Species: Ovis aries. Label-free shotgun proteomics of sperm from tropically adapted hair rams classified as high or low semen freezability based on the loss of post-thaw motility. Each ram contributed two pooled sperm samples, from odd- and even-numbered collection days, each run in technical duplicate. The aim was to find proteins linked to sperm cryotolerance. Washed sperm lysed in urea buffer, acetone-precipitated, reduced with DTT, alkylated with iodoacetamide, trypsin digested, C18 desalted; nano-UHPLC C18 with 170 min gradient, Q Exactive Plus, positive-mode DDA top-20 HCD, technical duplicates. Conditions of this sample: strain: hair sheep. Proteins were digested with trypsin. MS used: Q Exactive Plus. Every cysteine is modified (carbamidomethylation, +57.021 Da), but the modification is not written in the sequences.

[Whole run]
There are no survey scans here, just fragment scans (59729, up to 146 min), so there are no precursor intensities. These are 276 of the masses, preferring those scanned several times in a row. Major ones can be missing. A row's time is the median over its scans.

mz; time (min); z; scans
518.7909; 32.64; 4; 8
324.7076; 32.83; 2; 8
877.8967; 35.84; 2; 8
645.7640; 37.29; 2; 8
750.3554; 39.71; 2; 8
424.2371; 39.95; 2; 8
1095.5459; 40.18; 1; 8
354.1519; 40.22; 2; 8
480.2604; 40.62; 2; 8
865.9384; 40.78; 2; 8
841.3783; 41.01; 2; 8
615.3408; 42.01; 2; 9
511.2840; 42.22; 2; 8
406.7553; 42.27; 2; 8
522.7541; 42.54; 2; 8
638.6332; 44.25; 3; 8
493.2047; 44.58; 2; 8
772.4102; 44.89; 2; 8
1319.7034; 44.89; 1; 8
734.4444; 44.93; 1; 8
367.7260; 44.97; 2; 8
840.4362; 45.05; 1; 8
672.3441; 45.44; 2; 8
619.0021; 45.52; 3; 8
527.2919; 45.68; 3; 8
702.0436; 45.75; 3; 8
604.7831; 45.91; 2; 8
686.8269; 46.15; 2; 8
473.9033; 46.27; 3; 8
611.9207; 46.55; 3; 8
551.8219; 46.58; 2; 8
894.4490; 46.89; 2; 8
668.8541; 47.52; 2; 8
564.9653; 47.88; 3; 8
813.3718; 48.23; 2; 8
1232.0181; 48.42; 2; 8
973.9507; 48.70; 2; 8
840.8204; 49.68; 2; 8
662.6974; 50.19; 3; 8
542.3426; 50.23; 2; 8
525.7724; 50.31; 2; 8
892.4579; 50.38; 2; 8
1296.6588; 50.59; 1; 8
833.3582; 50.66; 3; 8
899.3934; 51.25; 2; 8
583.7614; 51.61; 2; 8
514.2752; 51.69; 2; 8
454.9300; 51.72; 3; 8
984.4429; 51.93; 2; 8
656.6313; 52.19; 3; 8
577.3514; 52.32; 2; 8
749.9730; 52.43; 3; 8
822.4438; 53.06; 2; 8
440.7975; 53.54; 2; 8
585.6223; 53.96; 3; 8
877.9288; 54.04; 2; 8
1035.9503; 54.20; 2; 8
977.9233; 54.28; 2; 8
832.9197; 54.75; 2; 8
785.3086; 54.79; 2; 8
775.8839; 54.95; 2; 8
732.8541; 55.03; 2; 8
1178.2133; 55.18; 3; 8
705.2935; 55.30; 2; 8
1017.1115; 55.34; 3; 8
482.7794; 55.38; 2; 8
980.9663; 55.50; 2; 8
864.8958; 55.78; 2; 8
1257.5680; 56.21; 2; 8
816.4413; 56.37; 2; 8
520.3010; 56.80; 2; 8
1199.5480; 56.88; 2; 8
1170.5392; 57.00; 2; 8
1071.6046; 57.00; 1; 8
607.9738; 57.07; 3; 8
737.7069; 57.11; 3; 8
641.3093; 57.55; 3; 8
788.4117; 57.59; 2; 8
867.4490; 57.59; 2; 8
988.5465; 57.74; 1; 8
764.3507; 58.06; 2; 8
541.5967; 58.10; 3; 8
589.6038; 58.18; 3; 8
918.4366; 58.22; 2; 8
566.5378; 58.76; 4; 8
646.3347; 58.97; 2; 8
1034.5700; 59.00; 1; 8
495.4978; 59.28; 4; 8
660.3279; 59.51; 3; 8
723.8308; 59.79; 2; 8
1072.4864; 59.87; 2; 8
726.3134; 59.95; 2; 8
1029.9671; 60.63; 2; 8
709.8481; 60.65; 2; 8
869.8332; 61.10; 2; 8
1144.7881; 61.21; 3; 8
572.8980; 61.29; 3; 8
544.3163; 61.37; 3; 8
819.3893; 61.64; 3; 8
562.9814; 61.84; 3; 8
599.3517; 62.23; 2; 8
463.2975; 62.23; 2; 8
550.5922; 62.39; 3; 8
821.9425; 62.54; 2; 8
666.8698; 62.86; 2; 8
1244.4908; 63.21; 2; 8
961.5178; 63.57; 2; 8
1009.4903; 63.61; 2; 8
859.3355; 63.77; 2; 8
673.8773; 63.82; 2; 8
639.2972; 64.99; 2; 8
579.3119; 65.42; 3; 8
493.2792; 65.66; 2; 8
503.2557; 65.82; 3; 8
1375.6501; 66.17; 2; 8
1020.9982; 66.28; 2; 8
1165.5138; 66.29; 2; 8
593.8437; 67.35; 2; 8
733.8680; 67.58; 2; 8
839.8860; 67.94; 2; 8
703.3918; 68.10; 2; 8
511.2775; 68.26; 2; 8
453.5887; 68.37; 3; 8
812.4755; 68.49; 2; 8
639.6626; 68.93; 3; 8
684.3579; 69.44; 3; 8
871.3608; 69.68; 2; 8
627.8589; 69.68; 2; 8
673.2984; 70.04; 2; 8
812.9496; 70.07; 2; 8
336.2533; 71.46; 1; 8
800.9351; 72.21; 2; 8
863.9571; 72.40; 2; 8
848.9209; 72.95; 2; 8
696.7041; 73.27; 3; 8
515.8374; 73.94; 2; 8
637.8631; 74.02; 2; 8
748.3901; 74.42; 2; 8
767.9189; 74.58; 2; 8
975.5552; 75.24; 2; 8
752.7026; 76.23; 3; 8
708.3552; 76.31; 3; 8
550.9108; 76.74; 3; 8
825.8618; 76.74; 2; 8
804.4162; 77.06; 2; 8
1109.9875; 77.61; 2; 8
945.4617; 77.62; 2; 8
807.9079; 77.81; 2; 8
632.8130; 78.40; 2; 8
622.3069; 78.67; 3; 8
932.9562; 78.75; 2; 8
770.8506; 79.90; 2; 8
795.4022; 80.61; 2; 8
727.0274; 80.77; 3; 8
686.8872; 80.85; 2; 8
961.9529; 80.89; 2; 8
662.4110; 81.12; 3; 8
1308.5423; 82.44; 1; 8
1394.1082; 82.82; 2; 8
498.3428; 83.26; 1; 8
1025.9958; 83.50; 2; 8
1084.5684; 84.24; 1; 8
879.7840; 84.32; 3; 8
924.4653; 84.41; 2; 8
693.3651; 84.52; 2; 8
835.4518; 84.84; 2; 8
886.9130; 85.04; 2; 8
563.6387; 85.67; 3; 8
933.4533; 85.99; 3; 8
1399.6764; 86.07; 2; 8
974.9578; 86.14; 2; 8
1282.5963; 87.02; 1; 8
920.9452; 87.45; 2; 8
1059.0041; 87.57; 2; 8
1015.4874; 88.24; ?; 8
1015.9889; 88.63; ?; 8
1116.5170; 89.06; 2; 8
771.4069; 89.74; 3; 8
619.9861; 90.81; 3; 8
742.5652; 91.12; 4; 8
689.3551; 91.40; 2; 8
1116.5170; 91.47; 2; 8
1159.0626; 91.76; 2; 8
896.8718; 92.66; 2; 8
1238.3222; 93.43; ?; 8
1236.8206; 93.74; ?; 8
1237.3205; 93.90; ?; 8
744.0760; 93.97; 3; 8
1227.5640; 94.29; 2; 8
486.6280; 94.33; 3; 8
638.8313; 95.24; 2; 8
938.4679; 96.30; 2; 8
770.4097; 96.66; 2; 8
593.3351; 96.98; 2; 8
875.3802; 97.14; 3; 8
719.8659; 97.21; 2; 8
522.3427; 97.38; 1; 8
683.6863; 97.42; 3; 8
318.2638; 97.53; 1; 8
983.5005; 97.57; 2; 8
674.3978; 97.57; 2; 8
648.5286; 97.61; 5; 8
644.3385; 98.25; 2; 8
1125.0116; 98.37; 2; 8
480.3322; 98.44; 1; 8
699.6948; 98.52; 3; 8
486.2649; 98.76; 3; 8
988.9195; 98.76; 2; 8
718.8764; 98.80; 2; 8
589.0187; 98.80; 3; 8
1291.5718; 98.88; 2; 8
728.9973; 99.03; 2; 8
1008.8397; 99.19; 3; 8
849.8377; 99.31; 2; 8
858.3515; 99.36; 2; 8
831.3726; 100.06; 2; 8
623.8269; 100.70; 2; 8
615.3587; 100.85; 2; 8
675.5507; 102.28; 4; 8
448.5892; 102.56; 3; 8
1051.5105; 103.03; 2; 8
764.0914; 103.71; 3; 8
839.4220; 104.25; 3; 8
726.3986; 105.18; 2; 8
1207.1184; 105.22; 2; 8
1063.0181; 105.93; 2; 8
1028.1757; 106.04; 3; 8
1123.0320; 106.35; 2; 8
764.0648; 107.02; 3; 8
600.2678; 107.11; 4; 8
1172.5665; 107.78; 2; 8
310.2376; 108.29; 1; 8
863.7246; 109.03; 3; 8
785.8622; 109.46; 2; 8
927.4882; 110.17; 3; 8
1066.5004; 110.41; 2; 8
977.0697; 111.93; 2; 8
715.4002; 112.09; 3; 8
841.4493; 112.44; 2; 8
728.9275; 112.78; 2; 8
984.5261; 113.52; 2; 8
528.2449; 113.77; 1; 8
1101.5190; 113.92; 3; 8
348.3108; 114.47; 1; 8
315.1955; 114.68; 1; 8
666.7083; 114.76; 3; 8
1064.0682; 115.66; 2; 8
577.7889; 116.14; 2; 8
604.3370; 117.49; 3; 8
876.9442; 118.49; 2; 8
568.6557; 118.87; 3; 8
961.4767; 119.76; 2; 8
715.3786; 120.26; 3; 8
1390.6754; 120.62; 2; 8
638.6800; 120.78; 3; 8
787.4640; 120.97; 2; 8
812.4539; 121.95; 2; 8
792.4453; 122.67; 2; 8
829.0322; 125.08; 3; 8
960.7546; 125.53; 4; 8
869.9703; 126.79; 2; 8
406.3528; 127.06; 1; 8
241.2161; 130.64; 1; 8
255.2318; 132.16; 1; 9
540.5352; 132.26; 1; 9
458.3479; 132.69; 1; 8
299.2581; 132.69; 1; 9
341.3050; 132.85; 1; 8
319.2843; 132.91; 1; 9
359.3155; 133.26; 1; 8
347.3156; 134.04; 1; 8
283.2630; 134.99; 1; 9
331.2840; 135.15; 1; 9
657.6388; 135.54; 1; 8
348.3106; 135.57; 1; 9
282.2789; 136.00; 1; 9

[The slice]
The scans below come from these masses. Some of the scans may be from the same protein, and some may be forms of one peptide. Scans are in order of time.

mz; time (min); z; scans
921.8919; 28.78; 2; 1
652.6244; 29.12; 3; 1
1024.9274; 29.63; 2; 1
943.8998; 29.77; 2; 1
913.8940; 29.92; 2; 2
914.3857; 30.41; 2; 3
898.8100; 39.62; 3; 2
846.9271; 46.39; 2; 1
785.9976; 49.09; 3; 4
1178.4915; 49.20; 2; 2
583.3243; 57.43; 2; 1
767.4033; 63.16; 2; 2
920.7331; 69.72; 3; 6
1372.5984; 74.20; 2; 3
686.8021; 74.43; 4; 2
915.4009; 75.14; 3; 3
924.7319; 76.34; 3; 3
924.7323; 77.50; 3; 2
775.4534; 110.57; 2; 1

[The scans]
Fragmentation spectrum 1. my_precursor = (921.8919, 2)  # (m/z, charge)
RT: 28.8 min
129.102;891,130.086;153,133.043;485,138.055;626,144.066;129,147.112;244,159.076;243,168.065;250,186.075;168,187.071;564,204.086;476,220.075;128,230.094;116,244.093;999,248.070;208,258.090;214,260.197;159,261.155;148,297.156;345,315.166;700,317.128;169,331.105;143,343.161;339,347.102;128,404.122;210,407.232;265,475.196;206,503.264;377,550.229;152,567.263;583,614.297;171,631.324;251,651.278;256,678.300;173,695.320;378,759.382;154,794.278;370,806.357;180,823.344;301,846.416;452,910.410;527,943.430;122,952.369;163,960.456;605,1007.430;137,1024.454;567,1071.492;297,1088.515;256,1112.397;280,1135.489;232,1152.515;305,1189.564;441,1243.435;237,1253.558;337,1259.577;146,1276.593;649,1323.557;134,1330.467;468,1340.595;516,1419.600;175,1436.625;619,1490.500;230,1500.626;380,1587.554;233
Best match: GEGVCSTQNSQQCM(ox)LK
Conf.: very high, 99%
Peak identities: 129.102 y1-H2O; 130.086 y1-NH3; 133.043 imm(C(cam)); 147.112 y1; 159.076 a2; 187.071 b2; 244.093 b3; 260.197 y2; 315.166 a4; 317.128 internal-GVC; 343.161 b4; 407.232 y3; 503.264 y4-CH4SO; 567.263 y4; 631.324 y5-CH4SO; 678.300 y5-NH3; 695.320 y5; 759.382 y6-CH4SO; 806.357 y6-NH3; 846.416 y7-CH4SO; 910.410 y7; 960.456 y8-CH4SO; 1007.430 y8-NH3; 1024.454 y8; 1088.515 y9-CH4SO; 1135.489 y9-NH3; 1152.515 y9; 1189.564 y10-CH4SO; 1253.558 y10; 1276.593 y11-CH4SO; 1323.557 y11-NH3; 1340.595 y11; 1436.625 y12-CH4SO; 1500.626 y12

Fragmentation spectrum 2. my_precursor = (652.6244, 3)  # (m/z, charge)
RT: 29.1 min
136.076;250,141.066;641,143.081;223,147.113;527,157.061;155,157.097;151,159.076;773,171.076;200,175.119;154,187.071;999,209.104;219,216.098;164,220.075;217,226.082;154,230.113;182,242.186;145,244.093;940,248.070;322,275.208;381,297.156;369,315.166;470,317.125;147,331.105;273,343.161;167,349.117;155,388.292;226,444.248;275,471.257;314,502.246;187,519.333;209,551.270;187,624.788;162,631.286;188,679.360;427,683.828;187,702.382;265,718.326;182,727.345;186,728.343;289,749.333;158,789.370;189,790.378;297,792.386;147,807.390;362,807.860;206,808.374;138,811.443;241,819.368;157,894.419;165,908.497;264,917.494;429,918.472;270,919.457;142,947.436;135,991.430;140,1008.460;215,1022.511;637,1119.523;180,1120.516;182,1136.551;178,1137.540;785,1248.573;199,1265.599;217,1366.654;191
Against scan 1, this peptide measures about 113.08 Da heavier. The peaks in common include that scan's b2, b3, b4 and y1. Moved by the same mass: scan 1's y8 to 1137.540 (y9 here), y9 to 1265.599 (y10 here), y10 to 1366.654 (y11 here).
Best match: GEGVCSTQN(deam)SQQCMLKK
Conf.: high, 95%
Peak identities: 147.113 y1; 157.097 internal-GV; 159.076 a2; 187.071 b2; 216.098 a3; 220.075 internal-CS-CO; 226.082 b3-H2O; 230.113 internal-TQ; 242.186 internal-LK; 244.093 b3; 248.070 internal-CS; 275.208 y2; 315.166 a4; 331.105 internal-CST-H2O; 343.161 b4; 349.117 internal-CST; 388.292 y3; 519.333 y4; 624.788 y10-NH3^2; 679.360 y5; 683.828 y11^2; 727.345 y12^2; 1022.511 y8; 1119.523 y9-H2O; 1120.516 y9-NH3; 1137.540 y9; 1248.573 y10-NH3; 1265.599 y10; 1366.654 y11

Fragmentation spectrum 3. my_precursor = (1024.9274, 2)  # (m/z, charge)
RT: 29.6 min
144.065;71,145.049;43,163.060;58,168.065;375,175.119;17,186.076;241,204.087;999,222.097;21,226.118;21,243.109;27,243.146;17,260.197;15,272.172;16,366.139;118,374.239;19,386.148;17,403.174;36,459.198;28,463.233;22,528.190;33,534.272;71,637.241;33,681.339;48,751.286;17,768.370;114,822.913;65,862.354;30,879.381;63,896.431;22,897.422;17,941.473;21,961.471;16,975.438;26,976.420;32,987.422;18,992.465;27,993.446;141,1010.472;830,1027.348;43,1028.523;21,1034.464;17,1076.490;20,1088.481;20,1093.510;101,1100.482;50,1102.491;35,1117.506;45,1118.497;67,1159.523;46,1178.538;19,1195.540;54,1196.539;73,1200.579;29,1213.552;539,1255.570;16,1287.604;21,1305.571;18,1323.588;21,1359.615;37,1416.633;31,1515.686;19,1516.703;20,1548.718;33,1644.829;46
Best match: N(HexNAc2Hex3Fuc1)QSFCNKI
Conf.: high, 90%
Peak identities: 144.065 HexNAc fragment; 168.065 HexNAc-2H2O; 186.076 HexNAc-H2O; 204.087 HexNAc; 243.109 b2; 243.146 internal-NK; 260.197 y2; 366.139 HexHexNAc; 374.239 y3; 403.174 internal-CNK; 459.198 b4-H2O; 528.190 Hex2HexNAc; 534.272 y4; 637.241 b5; 681.339 y5; 751.286 b6; 768.370 y6; 862.354 b7-NH3; 879.381 b7; 896.431 y7; 1010.472 Y0; 1213.552 Y1; 1359.615 Y1+Fuc; 1416.633 Y2

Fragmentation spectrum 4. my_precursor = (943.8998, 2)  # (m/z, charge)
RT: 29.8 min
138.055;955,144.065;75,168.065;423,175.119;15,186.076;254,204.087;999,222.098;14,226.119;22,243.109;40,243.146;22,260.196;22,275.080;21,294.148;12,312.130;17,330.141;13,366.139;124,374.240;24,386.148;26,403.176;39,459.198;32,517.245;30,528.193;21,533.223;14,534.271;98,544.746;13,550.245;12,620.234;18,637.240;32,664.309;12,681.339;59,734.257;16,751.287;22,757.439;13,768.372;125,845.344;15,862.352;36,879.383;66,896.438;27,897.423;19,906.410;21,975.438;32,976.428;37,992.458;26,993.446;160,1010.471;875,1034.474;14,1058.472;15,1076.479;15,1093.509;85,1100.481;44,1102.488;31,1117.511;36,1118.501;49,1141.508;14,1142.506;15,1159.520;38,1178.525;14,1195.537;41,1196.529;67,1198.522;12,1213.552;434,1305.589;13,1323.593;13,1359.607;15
Best match: N(HexNAc2Hex2Fuc1)QSFCNKI
Conf.: high, 90%
Peak identities: 138.055 HexNAc fragment; 144.065 HexNAc fragment; 168.065 HexNAc-2H2O; 186.076 HexNAc-H2O; 204.087 HexNAc; 243.109 b2; 243.146 internal-NK; 260.196 y2; 275.080 internal-CN; 312.130 b3-H2O; 330.141 b3; 366.139 HexHexNAc; 374.240 y3; 403.176 internal-CNK; 459.198 b4-H2O; 517.245 y4-NH3; 528.193 Hex2HexNAc; 534.271 y4; 550.245 internal-FCNK; 637.240 b5; 664.309 y5-NH3; 681.339 y5; 734.257 b6-NH3; 751.287 b6; 768.372 y6; 862.352 b7-NH3; 879.383 b7; 896.438 y7; 1010.471 Y0; 1213.552 Y1; 1359.607 Y1+Fuc

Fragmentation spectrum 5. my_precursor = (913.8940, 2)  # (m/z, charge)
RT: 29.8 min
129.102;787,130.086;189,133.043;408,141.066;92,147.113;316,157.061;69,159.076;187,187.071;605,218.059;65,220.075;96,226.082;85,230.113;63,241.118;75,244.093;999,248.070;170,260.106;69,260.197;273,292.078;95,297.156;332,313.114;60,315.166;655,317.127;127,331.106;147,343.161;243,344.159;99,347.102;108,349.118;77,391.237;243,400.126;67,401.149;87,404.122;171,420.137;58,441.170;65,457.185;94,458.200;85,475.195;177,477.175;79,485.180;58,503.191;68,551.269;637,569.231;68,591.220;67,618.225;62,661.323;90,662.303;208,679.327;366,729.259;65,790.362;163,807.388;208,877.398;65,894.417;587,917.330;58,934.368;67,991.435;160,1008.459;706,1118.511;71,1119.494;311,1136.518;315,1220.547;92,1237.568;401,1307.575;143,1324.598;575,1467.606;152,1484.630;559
Against scan 1, the neutral mass is about 16.00 Da lighter. Shared peaks include that scan's b2, b3, b4, y1 and y2. Shifted by that mass: scan 1's y3 to 391.237, y4 to 551.269, y5 to 679.327, y7 to 894.417, y8 to 1008.459.
Best match: GEGVCSTQNSQQCMLK
Conf.: very high, 99%
Peak identities: 129.102 y1-H2O; 130.086 y1-NH3; 133.043 imm(C(cam)); 147.113 y1; 159.076 a2; 187.071 b2; 220.075 internal-CS-CO; 226.082 b3-H2O; 230.113 internal-TQ; 244.093 b3; 248.070 internal-CS; 260.106 internal-VC; 260.197 y2; 292.078 internal-CM; 315.166 a4; 317.127 internal-GVC; 331.106 internal-CST-H2O; 343.161 b4; 344.159 internal-TQN; 349.118 internal-CST; 391.237 y3; 420.137 internal-QCM; 458.200 internal-QNSQ; 475.195 a5; 477.175 internal-CSTQ; 485.180 b5-H2O; 503.191 b5; 551.269 y4; 662.303 y5-NH3; 679.327 y5; 790.362 y6-NH3; 807.388 y6; 877.398 y7-NH3; 894.417 y7; 991.435 y8-NH3; 1008.459 y8; 1118.511 y9-H2O; 1119.494 y9-NH3; 1136.518 y9; 1220.547 y10-NH3; 1237.568 y10; 1307.575 y11-NH3; 1324.598 y11; 1467.606 y12-NH3; 1484.630 y12

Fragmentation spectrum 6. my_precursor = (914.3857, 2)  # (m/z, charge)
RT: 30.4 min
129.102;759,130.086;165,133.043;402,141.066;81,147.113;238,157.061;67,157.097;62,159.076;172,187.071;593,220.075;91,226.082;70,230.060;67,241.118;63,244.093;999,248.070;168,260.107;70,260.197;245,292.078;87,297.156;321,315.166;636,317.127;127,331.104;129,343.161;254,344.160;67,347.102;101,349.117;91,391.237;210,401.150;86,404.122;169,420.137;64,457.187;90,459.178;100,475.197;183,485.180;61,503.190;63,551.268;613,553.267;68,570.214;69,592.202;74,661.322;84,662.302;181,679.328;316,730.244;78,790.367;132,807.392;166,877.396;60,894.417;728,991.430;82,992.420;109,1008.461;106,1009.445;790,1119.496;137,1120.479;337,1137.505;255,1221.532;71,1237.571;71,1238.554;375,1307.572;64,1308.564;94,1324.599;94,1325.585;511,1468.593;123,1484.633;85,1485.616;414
Against scan 5, the neutral mass is about 0.98 Da heavier. Shared peaks include scan 5's b5, y1, y2, y3, y4, y5, y6 and y7. Shifted by that mass: scan 5's y8 to 1009.445, y9 to 1137.505, y10 to 1238.554, y11 to 1325.585, y12 to 1485.616.
Best match: GEGVCSTQN(deam)SQQCMLK
Conf.: very high, 98%
Peak identities: 129.102 y1-H2O; 130.086 y1-NH3; 133.043 imm(C(cam)); 147.113 y1; 157.097 internal-GV; 159.076 a2; 187.071 b2; 220.075 internal-CS-CO; 226.082 b3-H2O; 230.060 internal-CS-H2O; 244.093 b3; 248.070 internal-CS; 260.107 internal-VC; 260.197 y2; 292.078 internal-CM; 315.166 a4; 317.127 internal-GVC; 343.161 b4; 349.117 internal-CST; 391.237 y3; 420.137 internal-QCM; 475.197 a5; 485.180 b5-H2O; 503.190 b5; 551.268 y4; 662.302 y5-NH3; 679.328 y5; 807.392 y6; 877.396 y7-NH3; 894.417 y7; 991.430 y8-H2O; 992.420 y8-NH3; 1009.445 y8; 1119.496 y9-H2O; 1120.479 y9-NH3; 1137.505 y9; 1221.532 y10-NH3; 1238.554 y10; 1307.572 y11-H2O; 1308.564 y11-NH3; 1325.585 y11; 1468.593 y12-NH3; 1485.616 y12

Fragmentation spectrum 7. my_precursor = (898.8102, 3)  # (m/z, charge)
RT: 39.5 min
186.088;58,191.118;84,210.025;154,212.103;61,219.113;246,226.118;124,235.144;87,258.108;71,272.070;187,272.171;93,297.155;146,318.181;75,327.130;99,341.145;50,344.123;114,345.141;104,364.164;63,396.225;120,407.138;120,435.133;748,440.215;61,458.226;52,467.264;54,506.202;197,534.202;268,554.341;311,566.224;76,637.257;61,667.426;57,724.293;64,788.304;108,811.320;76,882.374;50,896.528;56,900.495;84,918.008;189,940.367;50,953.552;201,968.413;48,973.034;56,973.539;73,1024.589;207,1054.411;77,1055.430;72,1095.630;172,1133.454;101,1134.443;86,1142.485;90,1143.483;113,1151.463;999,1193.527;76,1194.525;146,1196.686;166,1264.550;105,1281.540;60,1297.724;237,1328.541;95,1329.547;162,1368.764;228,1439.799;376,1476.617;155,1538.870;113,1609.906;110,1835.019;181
Best match: SSTSLGQAQPQAVAATTAAGTQLPGKPR
Conf.: very high, 99%
Peak identities: 258.108 b3-H2O; 272.171 y2; 297.155 internal-AQP; 345.141 b4-H2O; 396.225 internal-PQAV; 458.226 b5-H2O; 467.264 internal-PQAVA; 554.341 y5; 667.426 y6; 896.528 y8; 918.008 y19^2; 953.552 y9; 973.034 y20-H2O^2; 973.539 y20-H2O^2 M+1; 1024.589 y10; 1095.630 y11; 1196.686 y12; 1297.724 y13; 1368.764 y14; 1439.799 y15; 1538.870 y16; 1609.906 y17; 1835.019 y19

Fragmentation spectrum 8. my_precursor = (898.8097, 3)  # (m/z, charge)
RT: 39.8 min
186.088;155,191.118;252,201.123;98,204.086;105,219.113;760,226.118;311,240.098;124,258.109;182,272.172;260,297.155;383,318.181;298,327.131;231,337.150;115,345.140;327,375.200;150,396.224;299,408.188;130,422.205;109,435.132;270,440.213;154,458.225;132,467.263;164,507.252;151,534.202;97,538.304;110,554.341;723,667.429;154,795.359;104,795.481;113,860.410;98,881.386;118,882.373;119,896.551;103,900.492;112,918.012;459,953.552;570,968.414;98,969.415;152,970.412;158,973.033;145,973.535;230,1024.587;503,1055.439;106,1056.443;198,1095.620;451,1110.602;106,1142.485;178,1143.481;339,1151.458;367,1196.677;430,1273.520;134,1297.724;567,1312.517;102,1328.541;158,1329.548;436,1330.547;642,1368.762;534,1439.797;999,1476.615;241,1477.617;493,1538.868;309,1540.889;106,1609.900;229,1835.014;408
Same precursor as scan 7 and at about the same time. Shared peaks include scan 7's y12, y13, y14, y15, y16, y17, y19 and y19^2.
Best match: SSTSLGQAQPQAVAATTAAGTQLPGKPR
Conf.: very high, 99%
Peak identities: 186.088 internal-GQ; 201.123 internal-SL; 226.118 internal-QP; 258.109 b3-H2O; 272.172 y2; 297.155 internal-AQP; 345.140 b4-H2O; 396.224 internal-PQAV; 458.225 b5-H2O; 467.263 internal-PQAVA; 554.341 y5; 667.429 y6; 795.481 y7; 860.410 b9; 918.012 y19^2; 953.552 y9; 973.033 y20-H2O^2; 973.535 y20-NH3^2; 1024.587 y10; 1095.620 y11; 1196.677 y12; 1297.724 y13; 1368.762 y14; 1439.797 y15; 1538.868 y16; 1609.900 y17; 1835.014 y19

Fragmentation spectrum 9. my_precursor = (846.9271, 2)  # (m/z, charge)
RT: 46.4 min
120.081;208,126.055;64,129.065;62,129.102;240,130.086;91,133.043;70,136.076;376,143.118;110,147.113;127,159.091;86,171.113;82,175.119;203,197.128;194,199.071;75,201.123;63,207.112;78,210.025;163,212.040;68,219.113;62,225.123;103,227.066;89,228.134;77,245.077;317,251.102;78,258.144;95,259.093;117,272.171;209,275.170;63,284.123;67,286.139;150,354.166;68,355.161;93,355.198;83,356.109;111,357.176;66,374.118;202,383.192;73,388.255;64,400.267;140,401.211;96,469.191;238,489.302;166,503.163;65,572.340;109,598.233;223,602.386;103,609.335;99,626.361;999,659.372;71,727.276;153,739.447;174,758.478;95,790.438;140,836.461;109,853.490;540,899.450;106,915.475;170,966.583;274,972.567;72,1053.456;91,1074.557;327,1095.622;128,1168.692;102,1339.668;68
Best match: (pyro)-QIEDEEINLPEKPR
Conf.: very high, 99%
Peak identities: 175.119 y1; 197.128 a2; 207.112 b2-H2O; 225.123 b2; 227.066 internal-ED-H2O; 228.134 internal-IN; 245.077 internal-ED; 258.144 internal-EK; 259.093 internal-EE; 272.171 y2; 354.166 b3; 355.198 internal-PEK; 356.109 internal-EDE-H2O; 357.176 internal-EIN; 374.118 internal-EDE; 400.267 y3; 469.191 b4; 503.163 internal-EDEE; 598.233 b5; 609.335 y5-NH3; 626.361 y5; 727.276 b6; 739.447 y6; 836.461 y7-NH3; 853.490 y7; 966.583 y8; 1095.622 y9; 1339.668 y11
Probably co-isolated: GLDYACQQGVLTLQK (2+, m/z 847.43): 147.113 y1; 171.113 b2; 275.170 y2; 286.139 b3; 388.255 y3; 489.302 y4; 602.386 y5; 758.478 y7

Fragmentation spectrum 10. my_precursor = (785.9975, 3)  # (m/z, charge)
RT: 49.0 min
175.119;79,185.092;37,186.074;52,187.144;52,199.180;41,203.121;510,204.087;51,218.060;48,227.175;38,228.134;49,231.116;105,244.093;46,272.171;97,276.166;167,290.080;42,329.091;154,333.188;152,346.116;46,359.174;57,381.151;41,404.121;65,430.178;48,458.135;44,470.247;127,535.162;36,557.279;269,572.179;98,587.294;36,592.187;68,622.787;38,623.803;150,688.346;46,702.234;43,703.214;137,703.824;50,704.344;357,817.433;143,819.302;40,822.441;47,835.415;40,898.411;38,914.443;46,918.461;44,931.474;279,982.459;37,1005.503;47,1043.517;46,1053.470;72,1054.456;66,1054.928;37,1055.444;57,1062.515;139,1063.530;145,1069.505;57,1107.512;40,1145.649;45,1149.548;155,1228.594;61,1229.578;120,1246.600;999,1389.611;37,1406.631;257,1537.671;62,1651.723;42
Best match: MVQGCENMCPSMNLFSHGTR
Conf.: very high, 99%
Peak identities: 175.119 y1; 185.092 internal-PS; 203.121 a2; 218.060 internal-GC; 228.134 internal-VQ; 231.116 b2; 244.093 internal-EN; 276.166 y2; 290.080 internal-CE; 333.188 y3; 346.116 internal-QGC; 359.174 b3; 404.121 internal-CEN; 430.178 internal-PSMN; 470.247 y4; 535.162 internal-CENM; 557.279 y5; 623.803 y11^2; 703.824 y12^2; 704.344 y6; 817.433 y7; 914.443 y8-NH3; 931.474 y8; 1054.928 y18-NH3^2; 1062.515 y9; 1149.548 y10; 1228.594 y11-H2O; 1229.578 y11-NH3; 1246.600 y11; 1389.611 y12-NH3; 1406.631 y12; 1537.671 y13; 1651.723 y14

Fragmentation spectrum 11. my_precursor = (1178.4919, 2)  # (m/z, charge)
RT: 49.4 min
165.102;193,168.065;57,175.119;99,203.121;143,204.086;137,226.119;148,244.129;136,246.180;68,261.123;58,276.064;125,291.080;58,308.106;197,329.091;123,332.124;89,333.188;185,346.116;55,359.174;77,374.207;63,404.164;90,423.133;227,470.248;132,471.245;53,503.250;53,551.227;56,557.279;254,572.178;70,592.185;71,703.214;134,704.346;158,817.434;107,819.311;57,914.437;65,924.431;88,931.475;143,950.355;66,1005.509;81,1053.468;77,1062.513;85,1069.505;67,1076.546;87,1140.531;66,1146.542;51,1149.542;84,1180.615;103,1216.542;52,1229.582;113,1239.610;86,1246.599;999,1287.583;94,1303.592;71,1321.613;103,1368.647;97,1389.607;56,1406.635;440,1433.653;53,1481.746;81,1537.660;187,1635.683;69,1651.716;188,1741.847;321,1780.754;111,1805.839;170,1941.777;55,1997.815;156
Same neutral mass as scan 10, at another charge and at about the same time. Recurring here: scan 10's y7, y8, y9, y10, y11, y12, y13 and y14.
Best match: MVQGCENMCPSMNLFSHGTR
Conf.: very high, 99%
Peak identities: 175.119 y1; 203.121 a2; 333.188 y3; 346.116 internal-QGC; 359.174 b3; 470.248 y4; 557.279 y5; 704.346 y6; 817.434 y7; 819.311 b7; 931.475 y8; 950.355 b8; 1062.513 y9; 1149.542 y10; 1229.582 y11-NH3; 1246.599 y11; 1389.607 y12-NH3; 1406.635 y12; 1537.660 y13; 1651.716 y14; 1780.754 y15; 1997.815 y17

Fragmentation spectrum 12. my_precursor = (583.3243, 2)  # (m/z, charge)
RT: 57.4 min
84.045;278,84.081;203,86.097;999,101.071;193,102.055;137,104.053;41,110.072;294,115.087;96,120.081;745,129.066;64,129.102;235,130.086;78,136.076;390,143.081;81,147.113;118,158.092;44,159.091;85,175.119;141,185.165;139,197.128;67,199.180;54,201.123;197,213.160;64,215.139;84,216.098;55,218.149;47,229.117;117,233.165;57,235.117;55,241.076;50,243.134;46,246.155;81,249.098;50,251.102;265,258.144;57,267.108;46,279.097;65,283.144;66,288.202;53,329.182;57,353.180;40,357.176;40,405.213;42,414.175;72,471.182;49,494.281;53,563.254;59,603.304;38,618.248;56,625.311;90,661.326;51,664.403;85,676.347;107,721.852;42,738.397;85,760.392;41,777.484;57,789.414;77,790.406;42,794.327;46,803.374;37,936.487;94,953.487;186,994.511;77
Best match: VLSQLMTFAR
Conf.: very high, 99%
Peak identities: 84.045 imm(Q-NH3); 86.097 imm(L/I); 101.071 imm(Q); 104.053 imm(M); 120.081 imm(F); 158.092 y1-NH3; 175.119 y1; 185.165 a2; 213.160 b2; 246.155 y2; 329.182 internal-LSQ; 625.311 y5; 738.397 y6; 953.487 y8

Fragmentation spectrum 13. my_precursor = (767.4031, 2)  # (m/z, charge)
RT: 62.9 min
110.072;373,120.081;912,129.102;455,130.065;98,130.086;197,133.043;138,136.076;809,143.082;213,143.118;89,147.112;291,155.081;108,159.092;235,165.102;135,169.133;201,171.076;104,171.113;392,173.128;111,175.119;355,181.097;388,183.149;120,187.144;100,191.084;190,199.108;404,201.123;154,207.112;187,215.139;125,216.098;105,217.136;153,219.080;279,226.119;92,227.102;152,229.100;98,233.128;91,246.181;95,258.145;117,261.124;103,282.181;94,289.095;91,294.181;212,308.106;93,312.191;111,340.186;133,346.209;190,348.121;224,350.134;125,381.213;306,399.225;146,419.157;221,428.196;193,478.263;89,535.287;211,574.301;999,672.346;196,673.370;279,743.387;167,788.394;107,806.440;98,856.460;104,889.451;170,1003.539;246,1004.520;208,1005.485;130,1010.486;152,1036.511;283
Best match: PTLSVFTDVPMAQK
Conf.: very high, 99%
Peak identities: 120.081 imm(F); 129.102 y1-H2O; 130.086 y1-NH3; 147.112 y1; 171.113 a2; 173.128 internal-LS-CO; 181.097 b2-H2O; 187.144 internal-TL-CO; 199.108 b2; 201.123 internal-LS; 215.139 internal-TL; 229.100 internal-PM; 258.145 y2-NH3; 294.181 b3-H2O; 312.191 b3; 346.209 y3; 381.213 b4-H2O; 399.225 b4; 428.196 internal-PMAQ; 574.301 y5; 673.370 y6; 788.394 y7; 889.451 y8; 1036.511 y9
Probably co-isolated: SMEAIFLAHGPSFK (2+, m/z 767.89): 219.080 b2; 348.121 b3; 419.157 b4; 478.263 y4; 535.287 y5; 672.346 y6; 743.387 y7; 1003.539 y9

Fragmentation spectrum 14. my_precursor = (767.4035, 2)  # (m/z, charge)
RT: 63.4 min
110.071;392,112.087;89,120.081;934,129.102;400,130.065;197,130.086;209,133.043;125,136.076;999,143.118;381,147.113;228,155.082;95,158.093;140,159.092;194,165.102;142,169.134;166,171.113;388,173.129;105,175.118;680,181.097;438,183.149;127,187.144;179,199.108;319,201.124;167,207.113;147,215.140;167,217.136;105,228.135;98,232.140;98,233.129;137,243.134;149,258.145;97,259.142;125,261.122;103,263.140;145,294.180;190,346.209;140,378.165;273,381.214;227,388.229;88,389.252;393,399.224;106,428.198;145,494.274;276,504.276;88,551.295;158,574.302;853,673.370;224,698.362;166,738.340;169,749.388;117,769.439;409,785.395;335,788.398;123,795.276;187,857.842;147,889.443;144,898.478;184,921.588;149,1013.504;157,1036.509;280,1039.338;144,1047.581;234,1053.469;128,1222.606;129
Same precursor as scan 13 and at about the same time. Shared peaks include that scan's b4, y1, y3, y5, y6, y7, y8 and y9.
Best match: PTLSVFTDVPMAQK
Conf.: very high, 99%
Peak identities: 120.081 imm(F); 129.102 y1-H2O; 130.086 y1-NH3; 147.113 y1; 171.113 a2; 181.097 b2-H2O; 199.108 b2; 258.145 y2-NH3; 294.180 b3-H2O; 346.209 y3; 381.214 b4-H2O; 399.224 b4; 428.198 internal-PMAQ; 574.302 y5; 673.370 y6; 788.398 y7; 889.443 y8; 1036.509 y9; 1222.606 y11

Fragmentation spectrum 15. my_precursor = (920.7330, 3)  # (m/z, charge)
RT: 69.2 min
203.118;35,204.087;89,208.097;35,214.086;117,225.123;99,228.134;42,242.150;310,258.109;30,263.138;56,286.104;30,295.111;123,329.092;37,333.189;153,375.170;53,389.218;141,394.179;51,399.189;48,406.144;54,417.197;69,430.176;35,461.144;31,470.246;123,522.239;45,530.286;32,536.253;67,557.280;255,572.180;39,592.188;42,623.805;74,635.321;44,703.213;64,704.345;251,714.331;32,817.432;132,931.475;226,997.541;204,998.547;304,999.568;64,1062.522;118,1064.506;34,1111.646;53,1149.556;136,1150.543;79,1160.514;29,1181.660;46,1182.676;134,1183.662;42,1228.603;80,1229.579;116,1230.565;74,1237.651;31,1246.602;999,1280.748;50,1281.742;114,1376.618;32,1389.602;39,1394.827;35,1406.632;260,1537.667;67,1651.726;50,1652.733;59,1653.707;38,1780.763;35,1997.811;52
Compared with scan 10, the neutral mass is about 404.21 Da heavier. The peaks in common include that scan's y8, y9, y10, y11, y11^2, y12, y13 and y14. Shifted by that mass: scan 10's b2 to 635.321 (b5 here).
Best match: LQFM(ox)VQGCENMCPSMNLFSHGTR
Conf.: very high, 99%
Peak identities: 225.123 b2-NH3; 228.134 internal-VQ; 242.150 b2; 295.111 internal-FM(ox); 333.189 y3; 375.170 internal-M(ox)VQ; 389.218 b3; 394.179 internal-FM(ox)V; 430.176 internal-PSMN; 461.144 internal-GCEN; 470.246 y4; 522.239 internal-QFM(ox)V; 536.253 b4; 557.280 y5; 623.805 y11^2; 635.321 b5; 704.345 y6; 817.432 y7; 931.475 y8; 1062.522 y9; 1149.556 y10; 1228.603 y11-H2O; 1229.579 y11-NH3; 1246.602 y11; 1389.602 y12-NH3; 1406.632 y12; 1537.667 y13; 1651.726 y14; 1652.733 y14 M+1; 1780.763 y15; 1997.811 y17

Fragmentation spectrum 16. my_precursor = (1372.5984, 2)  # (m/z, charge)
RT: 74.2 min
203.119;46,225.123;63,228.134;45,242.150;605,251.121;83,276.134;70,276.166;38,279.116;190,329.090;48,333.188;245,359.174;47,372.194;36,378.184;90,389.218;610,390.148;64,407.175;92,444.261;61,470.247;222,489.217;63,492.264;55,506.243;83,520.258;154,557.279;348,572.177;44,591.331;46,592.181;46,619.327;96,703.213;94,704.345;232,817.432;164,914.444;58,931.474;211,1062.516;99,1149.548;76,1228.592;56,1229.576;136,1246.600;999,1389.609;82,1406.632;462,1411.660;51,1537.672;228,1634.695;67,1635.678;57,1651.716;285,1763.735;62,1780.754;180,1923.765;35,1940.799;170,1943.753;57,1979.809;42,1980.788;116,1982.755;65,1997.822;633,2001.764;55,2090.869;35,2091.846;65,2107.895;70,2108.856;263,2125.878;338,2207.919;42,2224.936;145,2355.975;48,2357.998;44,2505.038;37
Relative to scan 15, the neutral mass is about 15.99 Da lighter. The peaks in common include scan 15's y9, y10, y11, y12, y13, y14, y15 and y17. Shifted by that mass: that scan's b4 to 520.258, b5 to 619.327.
Best match: LQFMVQGCENMCPSMNLFSHGTR
Conf.: very high, 99%
Peak identities: 225.123 b2-NH3; 228.134 internal-VQ; 242.150 b2; 251.121 internal-FM-CO; 276.134 internal-QF; 276.166 y2; 279.116 internal-FM; 333.188 y3; 359.174 internal-MVQ; 372.194 b3-NH3; 378.184 internal-FMV; 389.218 b3; 407.175 internal-QFM; 470.247 y4; 492.264 a4; 506.243 internal-QFMV; 520.258 b4; 557.279 y5; 591.331 a5; 619.327 b5; 704.345 y6; 817.432 y7; 914.444 y8-NH3; 931.474 y8; 1062.516 y9; 1149.548 y10; 1228.592 y11-H2O; 1229.576 y11-NH3; 1246.600 y11; 1389.609 y12-NH3; 1406.632 y12; 1537.672 y13; 1634.695 y14-NH3; 1651.716 y14; 1763.735 y15-NH3; 1780.754 y15; 1923.765 y16-NH3; 1940.799 y16; 1979.809 y17-H2O; 1980.788 y17-NH3; 1997.822 y17; 2108.856 y18-NH3; 2125.878 y18; 2207.919 y19-NH3; 2224.936 y19; 2355.975 y20

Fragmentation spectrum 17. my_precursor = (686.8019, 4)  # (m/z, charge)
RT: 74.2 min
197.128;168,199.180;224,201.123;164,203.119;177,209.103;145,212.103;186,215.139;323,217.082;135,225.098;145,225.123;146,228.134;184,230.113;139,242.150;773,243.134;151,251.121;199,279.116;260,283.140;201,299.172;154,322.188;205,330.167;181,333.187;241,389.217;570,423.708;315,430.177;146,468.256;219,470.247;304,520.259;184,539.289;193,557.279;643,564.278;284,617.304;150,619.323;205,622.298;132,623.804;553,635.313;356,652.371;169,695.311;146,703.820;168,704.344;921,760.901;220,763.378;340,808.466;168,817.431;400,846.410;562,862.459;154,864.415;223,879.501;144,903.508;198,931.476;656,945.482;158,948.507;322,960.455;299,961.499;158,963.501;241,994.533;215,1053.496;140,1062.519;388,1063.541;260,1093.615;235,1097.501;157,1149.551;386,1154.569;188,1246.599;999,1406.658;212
The same neutral mass as scan 16, at another charge and at about the same time. Recurring here: that scan's y4, y5, y6, y7, y8, y9, y10 and y11.
Best match: LQFMVQGCENMCPSMNLFSHGTR
Conf.: very high, 99%
Peak identities: 225.098 internal-SH; 225.123 b2-NH3; 228.134 internal-VQ; 242.150 b2; 251.121 internal-FM-CO; 279.116 internal-FM; 333.187 y3; 389.217 b3; 430.177 internal-PSMN; 470.247 y4; 520.259 b4; 557.279 y5; 619.323 b5; 623.804 y11^2; 695.311 y12-NH3^2; 703.820 y12^2; 704.344 y6; 817.431 y7; 931.476 y8; 1062.519 y9; 1149.551 y10; 1246.599 y11

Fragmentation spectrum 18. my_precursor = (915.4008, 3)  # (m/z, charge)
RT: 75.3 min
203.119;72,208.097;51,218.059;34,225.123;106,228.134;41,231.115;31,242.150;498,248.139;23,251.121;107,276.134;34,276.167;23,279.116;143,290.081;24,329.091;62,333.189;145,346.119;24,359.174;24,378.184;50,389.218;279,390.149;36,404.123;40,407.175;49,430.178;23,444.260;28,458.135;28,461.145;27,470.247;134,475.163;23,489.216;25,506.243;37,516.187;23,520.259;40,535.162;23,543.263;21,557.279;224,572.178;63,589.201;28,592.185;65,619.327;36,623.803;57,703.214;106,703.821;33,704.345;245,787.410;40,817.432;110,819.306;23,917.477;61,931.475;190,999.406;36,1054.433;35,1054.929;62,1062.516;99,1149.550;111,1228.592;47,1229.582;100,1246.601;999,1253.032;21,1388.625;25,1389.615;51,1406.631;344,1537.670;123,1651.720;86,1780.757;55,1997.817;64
The same neutral mass as scan 16, at another charge. Shared peaks include scan 16's y9, y10, y11, y12, y13, y14, y15 and y17.
Best match: LQFMVQGCENMCPSMNLFSHGTR
Conf.: very high, 99%
Peak identities: 218.059 internal-GC; 225.123 b2-NH3; 228.134 internal-VQ; 231.115 internal-MV; 242.150 b2; 248.139 internal-QF-CO; 251.121 internal-FM-CO; 276.134 internal-QF; 276.167 y2; 279.116 internal-FM; 290.081 internal-CE; 333.189 y3; 346.119 internal-QGC; 359.174 internal-MVQ; 378.184 internal-FMV; 389.218 b3; 404.123 internal-CEN; 407.175 internal-QFM; 430.178 internal-PSMN; 461.145 internal-GCEN; 470.247 y4; 475.163 internal-QGCE; 506.243 internal-QFMV; 520.259 b4; 535.162 internal-CENM; 543.263 internal-PSMNL; 557.279 y5; 619.327 b5; 623.803 y11^2; 703.821 y12^2; 704.345 y6; 817.432 y7; 931.475 y8; 999.406 y17^2; 1054.433 y18-H2O^2; 1054.929 y18-NH3^2; 1062.516 y9; 1149.550 y10; 1228.592 y11-H2O; 1229.582 y11-NH3; 1246.601 y11; 1388.625 y12-H2O; 1389.615 y12-NH3; 1406.631 y12; 1537.670 y13; 1651.720 y14; 1780.757 y15; 1997.817 y17

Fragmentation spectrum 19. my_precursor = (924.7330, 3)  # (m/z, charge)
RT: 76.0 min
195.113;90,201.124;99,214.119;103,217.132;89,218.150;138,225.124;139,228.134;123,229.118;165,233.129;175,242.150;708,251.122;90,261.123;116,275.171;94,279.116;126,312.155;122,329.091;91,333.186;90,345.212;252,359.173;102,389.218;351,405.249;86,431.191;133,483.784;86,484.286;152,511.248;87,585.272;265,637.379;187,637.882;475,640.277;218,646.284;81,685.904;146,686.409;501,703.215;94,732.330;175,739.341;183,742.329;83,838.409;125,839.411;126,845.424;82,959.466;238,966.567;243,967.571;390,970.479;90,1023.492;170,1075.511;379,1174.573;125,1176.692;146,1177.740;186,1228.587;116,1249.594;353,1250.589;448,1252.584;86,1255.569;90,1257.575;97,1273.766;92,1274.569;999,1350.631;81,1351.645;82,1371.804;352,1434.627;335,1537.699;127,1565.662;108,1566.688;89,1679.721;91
Compared with scan 16, this peptide measures about 27.99 Da heavier. The peaks in common include scan 16's b2, b3 and y3. Shifted by that mass: that scan's y5 to 585.272, y7 to 845.424, y8 to 959.466, y12 to 1434.627, y13 to 1565.662.
Best match: LQFMVQGCENMCPSMNLFS(fo)HGTR
Conf.: high, 85%
Peak identities: 225.124 b2-NH3; 242.150 b2; 333.186 y3; 359.173 internal-MVQ; 389.218 b3; 585.272 y5; 845.424 y7; 959.466 y8; 1257.575 y11-NH3; 1434.627 y12; 1565.662 y13

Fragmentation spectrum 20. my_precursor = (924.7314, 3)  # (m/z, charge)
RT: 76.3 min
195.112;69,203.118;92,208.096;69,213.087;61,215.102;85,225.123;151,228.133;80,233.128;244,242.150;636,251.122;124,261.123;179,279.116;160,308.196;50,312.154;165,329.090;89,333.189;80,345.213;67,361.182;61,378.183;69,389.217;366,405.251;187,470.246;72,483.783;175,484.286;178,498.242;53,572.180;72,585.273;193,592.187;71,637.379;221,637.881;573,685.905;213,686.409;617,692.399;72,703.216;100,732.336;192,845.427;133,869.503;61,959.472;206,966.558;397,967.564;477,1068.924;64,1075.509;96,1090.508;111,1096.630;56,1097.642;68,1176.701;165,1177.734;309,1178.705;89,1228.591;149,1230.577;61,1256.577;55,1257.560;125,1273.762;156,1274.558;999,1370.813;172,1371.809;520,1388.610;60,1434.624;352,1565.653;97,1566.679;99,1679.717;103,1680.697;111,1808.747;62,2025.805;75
Best match: LQFMVQGCENMCPSMNLFS(fo)HGTR
Conf.: low, 45%
Next best: LQFMVQGCENMCPSMNLFSHGT(fo)R (very low, 35%)
Peak identities for the leading candidate: 225.123 b2-NH3; 242.150 b2; 333.189 y3; 378.183 internal-FMV; 389.217 b3; 470.246 y4; 585.273 y5; 732.336 y6; 845.427 y7; 959.472 y8; 1068.924 y18-NH3^2; 1090.508 y9; 1256.577 y11-H2O; 1257.560 y11-NH3; 1434.624 y12; 1565.653 y13; 1679.717 y14; 1808.747 y15; 2025.805 y17

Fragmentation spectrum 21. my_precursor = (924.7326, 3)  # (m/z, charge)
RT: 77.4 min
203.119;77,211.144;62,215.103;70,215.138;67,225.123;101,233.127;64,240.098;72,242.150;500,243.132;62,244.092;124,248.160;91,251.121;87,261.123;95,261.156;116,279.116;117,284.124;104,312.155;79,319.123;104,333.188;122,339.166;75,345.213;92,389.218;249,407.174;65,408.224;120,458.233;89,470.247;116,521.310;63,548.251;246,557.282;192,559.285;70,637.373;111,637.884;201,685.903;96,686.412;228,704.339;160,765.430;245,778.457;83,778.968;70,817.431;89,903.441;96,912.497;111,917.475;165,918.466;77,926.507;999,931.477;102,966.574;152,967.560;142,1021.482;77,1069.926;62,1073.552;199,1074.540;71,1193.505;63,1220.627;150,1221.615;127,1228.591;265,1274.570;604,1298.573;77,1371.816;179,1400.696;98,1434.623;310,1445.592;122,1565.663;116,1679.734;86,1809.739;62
Same precursor as scan 19. A modification may sit on another residue here, which would move the fragments between the two sites. Recurring here: that scan's b2, b3, y3, y12 and y13.
Best match: LQFMVQGCENMCPS(fo)MNLFSHGTR
Conf.: high, 85%
Peak identities: 225.123 b2-NH3; 242.150 b2; 333.188 y3; 389.218 b3; 407.174 internal-QFM; 470.247 y4; 557.282 y5; 817.431 y7; 931.477 y8; 1434.623 y12; 1565.663 y13

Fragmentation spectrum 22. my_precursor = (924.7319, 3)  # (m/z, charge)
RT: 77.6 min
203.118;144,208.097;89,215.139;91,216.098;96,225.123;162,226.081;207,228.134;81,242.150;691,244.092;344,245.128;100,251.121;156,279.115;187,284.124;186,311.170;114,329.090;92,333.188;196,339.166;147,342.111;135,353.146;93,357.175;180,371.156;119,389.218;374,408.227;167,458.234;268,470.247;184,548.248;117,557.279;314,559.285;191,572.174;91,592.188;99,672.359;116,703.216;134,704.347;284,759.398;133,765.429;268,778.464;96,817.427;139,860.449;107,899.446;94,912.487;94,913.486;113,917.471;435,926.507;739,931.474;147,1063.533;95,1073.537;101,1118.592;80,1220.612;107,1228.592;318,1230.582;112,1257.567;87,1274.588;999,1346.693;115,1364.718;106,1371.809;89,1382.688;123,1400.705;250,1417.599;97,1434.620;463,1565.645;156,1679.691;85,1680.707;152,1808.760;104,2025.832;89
The same precursor as scan 21 and at about the same time. Recurring here: scan 21's b3, y3, y4, y5, y7, y8, y12 and y13.
Best match: LQFMVQGCENMCPS(fo)MNLFSHGTR
Conf.: high, 85%
Peak identities: 225.123 b2-NH3; 242.150 b2; 333.188 y3; 389.218 b3; 470.247 y4; 557.279 y5; 704.347 y6; 817.427 y7; 931.474 y8; 1257.567 y11-NH3; 1274.588 y11; 1417.599 y12-NH3; 1434.620 y12; 1565.645 y13; 1679.691 y14; 1680.707 y14 M+1; 1808.760 y15

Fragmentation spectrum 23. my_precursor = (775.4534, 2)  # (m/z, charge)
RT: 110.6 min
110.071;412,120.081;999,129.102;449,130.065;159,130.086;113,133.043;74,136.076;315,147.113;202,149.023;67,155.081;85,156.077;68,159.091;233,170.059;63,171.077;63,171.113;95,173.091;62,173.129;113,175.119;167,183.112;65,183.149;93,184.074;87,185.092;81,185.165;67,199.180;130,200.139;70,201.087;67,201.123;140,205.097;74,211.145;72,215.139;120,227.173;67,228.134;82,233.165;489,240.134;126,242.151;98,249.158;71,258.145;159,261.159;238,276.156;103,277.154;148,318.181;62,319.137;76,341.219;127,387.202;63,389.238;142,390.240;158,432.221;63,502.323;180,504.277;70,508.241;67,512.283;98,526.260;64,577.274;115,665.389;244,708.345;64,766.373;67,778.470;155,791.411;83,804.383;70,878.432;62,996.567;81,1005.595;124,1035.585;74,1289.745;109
Best match: LFGNLNIIYLLEK
Conf.: very high, 99%
Peak identities: 120.081 imm(F); 129.102 y1-H2O; 130.086 y1-NH3; 136.076 imm(Y); 147.113 y1; 199.180 internal-II-CO; 200.139 internal-NL-CO; 205.097 internal-FG; 227.173 internal-II; 228.134 internal-NL; 233.165 a2; 249.158 internal-IY-CO; 258.145 y2-H2O; 261.159 b2; 276.156 y2; 277.154 internal-IY; 318.181 b3; 341.219 internal-LNI; 389.238 y3; 390.240 internal-IIY; 432.221 b4; 502.323 y4; 504.277 internal-NIIY; 665.389 y5; 778.470 y6; 1005.595 y8; 1289.745 y11

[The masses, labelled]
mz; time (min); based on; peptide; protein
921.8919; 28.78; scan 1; GEGVCSTQNSQQCM(ox)LK; ACRV1
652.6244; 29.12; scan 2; GEGVCSTQN(deam)SQQCMLKK; ACRV1
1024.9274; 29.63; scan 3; N(HexNAc2Hex3Fuc1)QSFCNKI; ACRV1
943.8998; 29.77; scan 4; N(HexNAc2Hex2Fuc1)QSFCNKI; ACRV1
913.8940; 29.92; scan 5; GEGVCSTQNSQQCMLK; ACRV1
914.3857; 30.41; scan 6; GEGVCSTQN(deam)SQQCMLK; ACRV1
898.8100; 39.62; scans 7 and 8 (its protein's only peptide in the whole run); SSTSLGQAQPQAVAATTAAGTQLPGKPR; Uncharacterized protein (A0A836A6I6) (rests on one peptide)
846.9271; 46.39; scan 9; (pyro)-QIEDEEINLPEKPR; Cilia- and flagella-associated protein 61 (A0A835ZW94)
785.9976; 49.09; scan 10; MVQGCENMCPSMNLFSHGTR; ACRV1
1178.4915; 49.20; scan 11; MVQGCENMCPSMNLFSHGTR; ACRV1
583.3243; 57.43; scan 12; VLSQLMTFAR; GOT1L1
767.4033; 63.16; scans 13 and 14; PTLSVFTDVPMAQK; GOT1L1
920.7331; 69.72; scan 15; LQFM(ox)VQGCENMCPSMNLFSHGTR; ACRV1
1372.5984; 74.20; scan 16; LQFMVQGCENMCPSMNLFSHGTR; ACRV1
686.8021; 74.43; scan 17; LQFMVQGCENMCPSMNLFSHGTR; ACRV1
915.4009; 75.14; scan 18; LQFMVQGCENMCPSMNLFSHGTR; ACRV1
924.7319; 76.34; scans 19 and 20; LQFMVQGCENMCPSMNLFS(fo)HGTR; ACRV1
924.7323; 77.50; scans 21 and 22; LQFMVQGCENMCPS(fo)MNLFSHGTR; ACRV1
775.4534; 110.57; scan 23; LFGNLNIIYLLEK; Cilia- and flagella-associated protein 61 (A0A835ZW94)

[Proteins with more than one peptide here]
- Scans 1, 2, 3, 4, 5, 6, 10, 11, 15, 16, 17, 18, 19, 21 and 22: 5 peptides of Acrosomal vesicle protein 1 (ACRV1, A0AC11C2Z7). These scans cover residues 218-234, 241-263 and 271-278 of its 278 residues. Scan 20 may belong here too.
- Scans 9 and 23: 2 peptides of Cilia- and flagella-associated protein 61 (JEQ12_004262, A0A835ZW94). These scans cover residues 38-50 and 1209-1222 of its 1262 residues.
- Scans 12, 13 and 14: 2 peptides of Glutamic-oxaloacetic transaminase 1 like 1 (GOT1L1, A0AC11C7X6). These scans cover residues 2-15 and 289-298 of its 422 residues.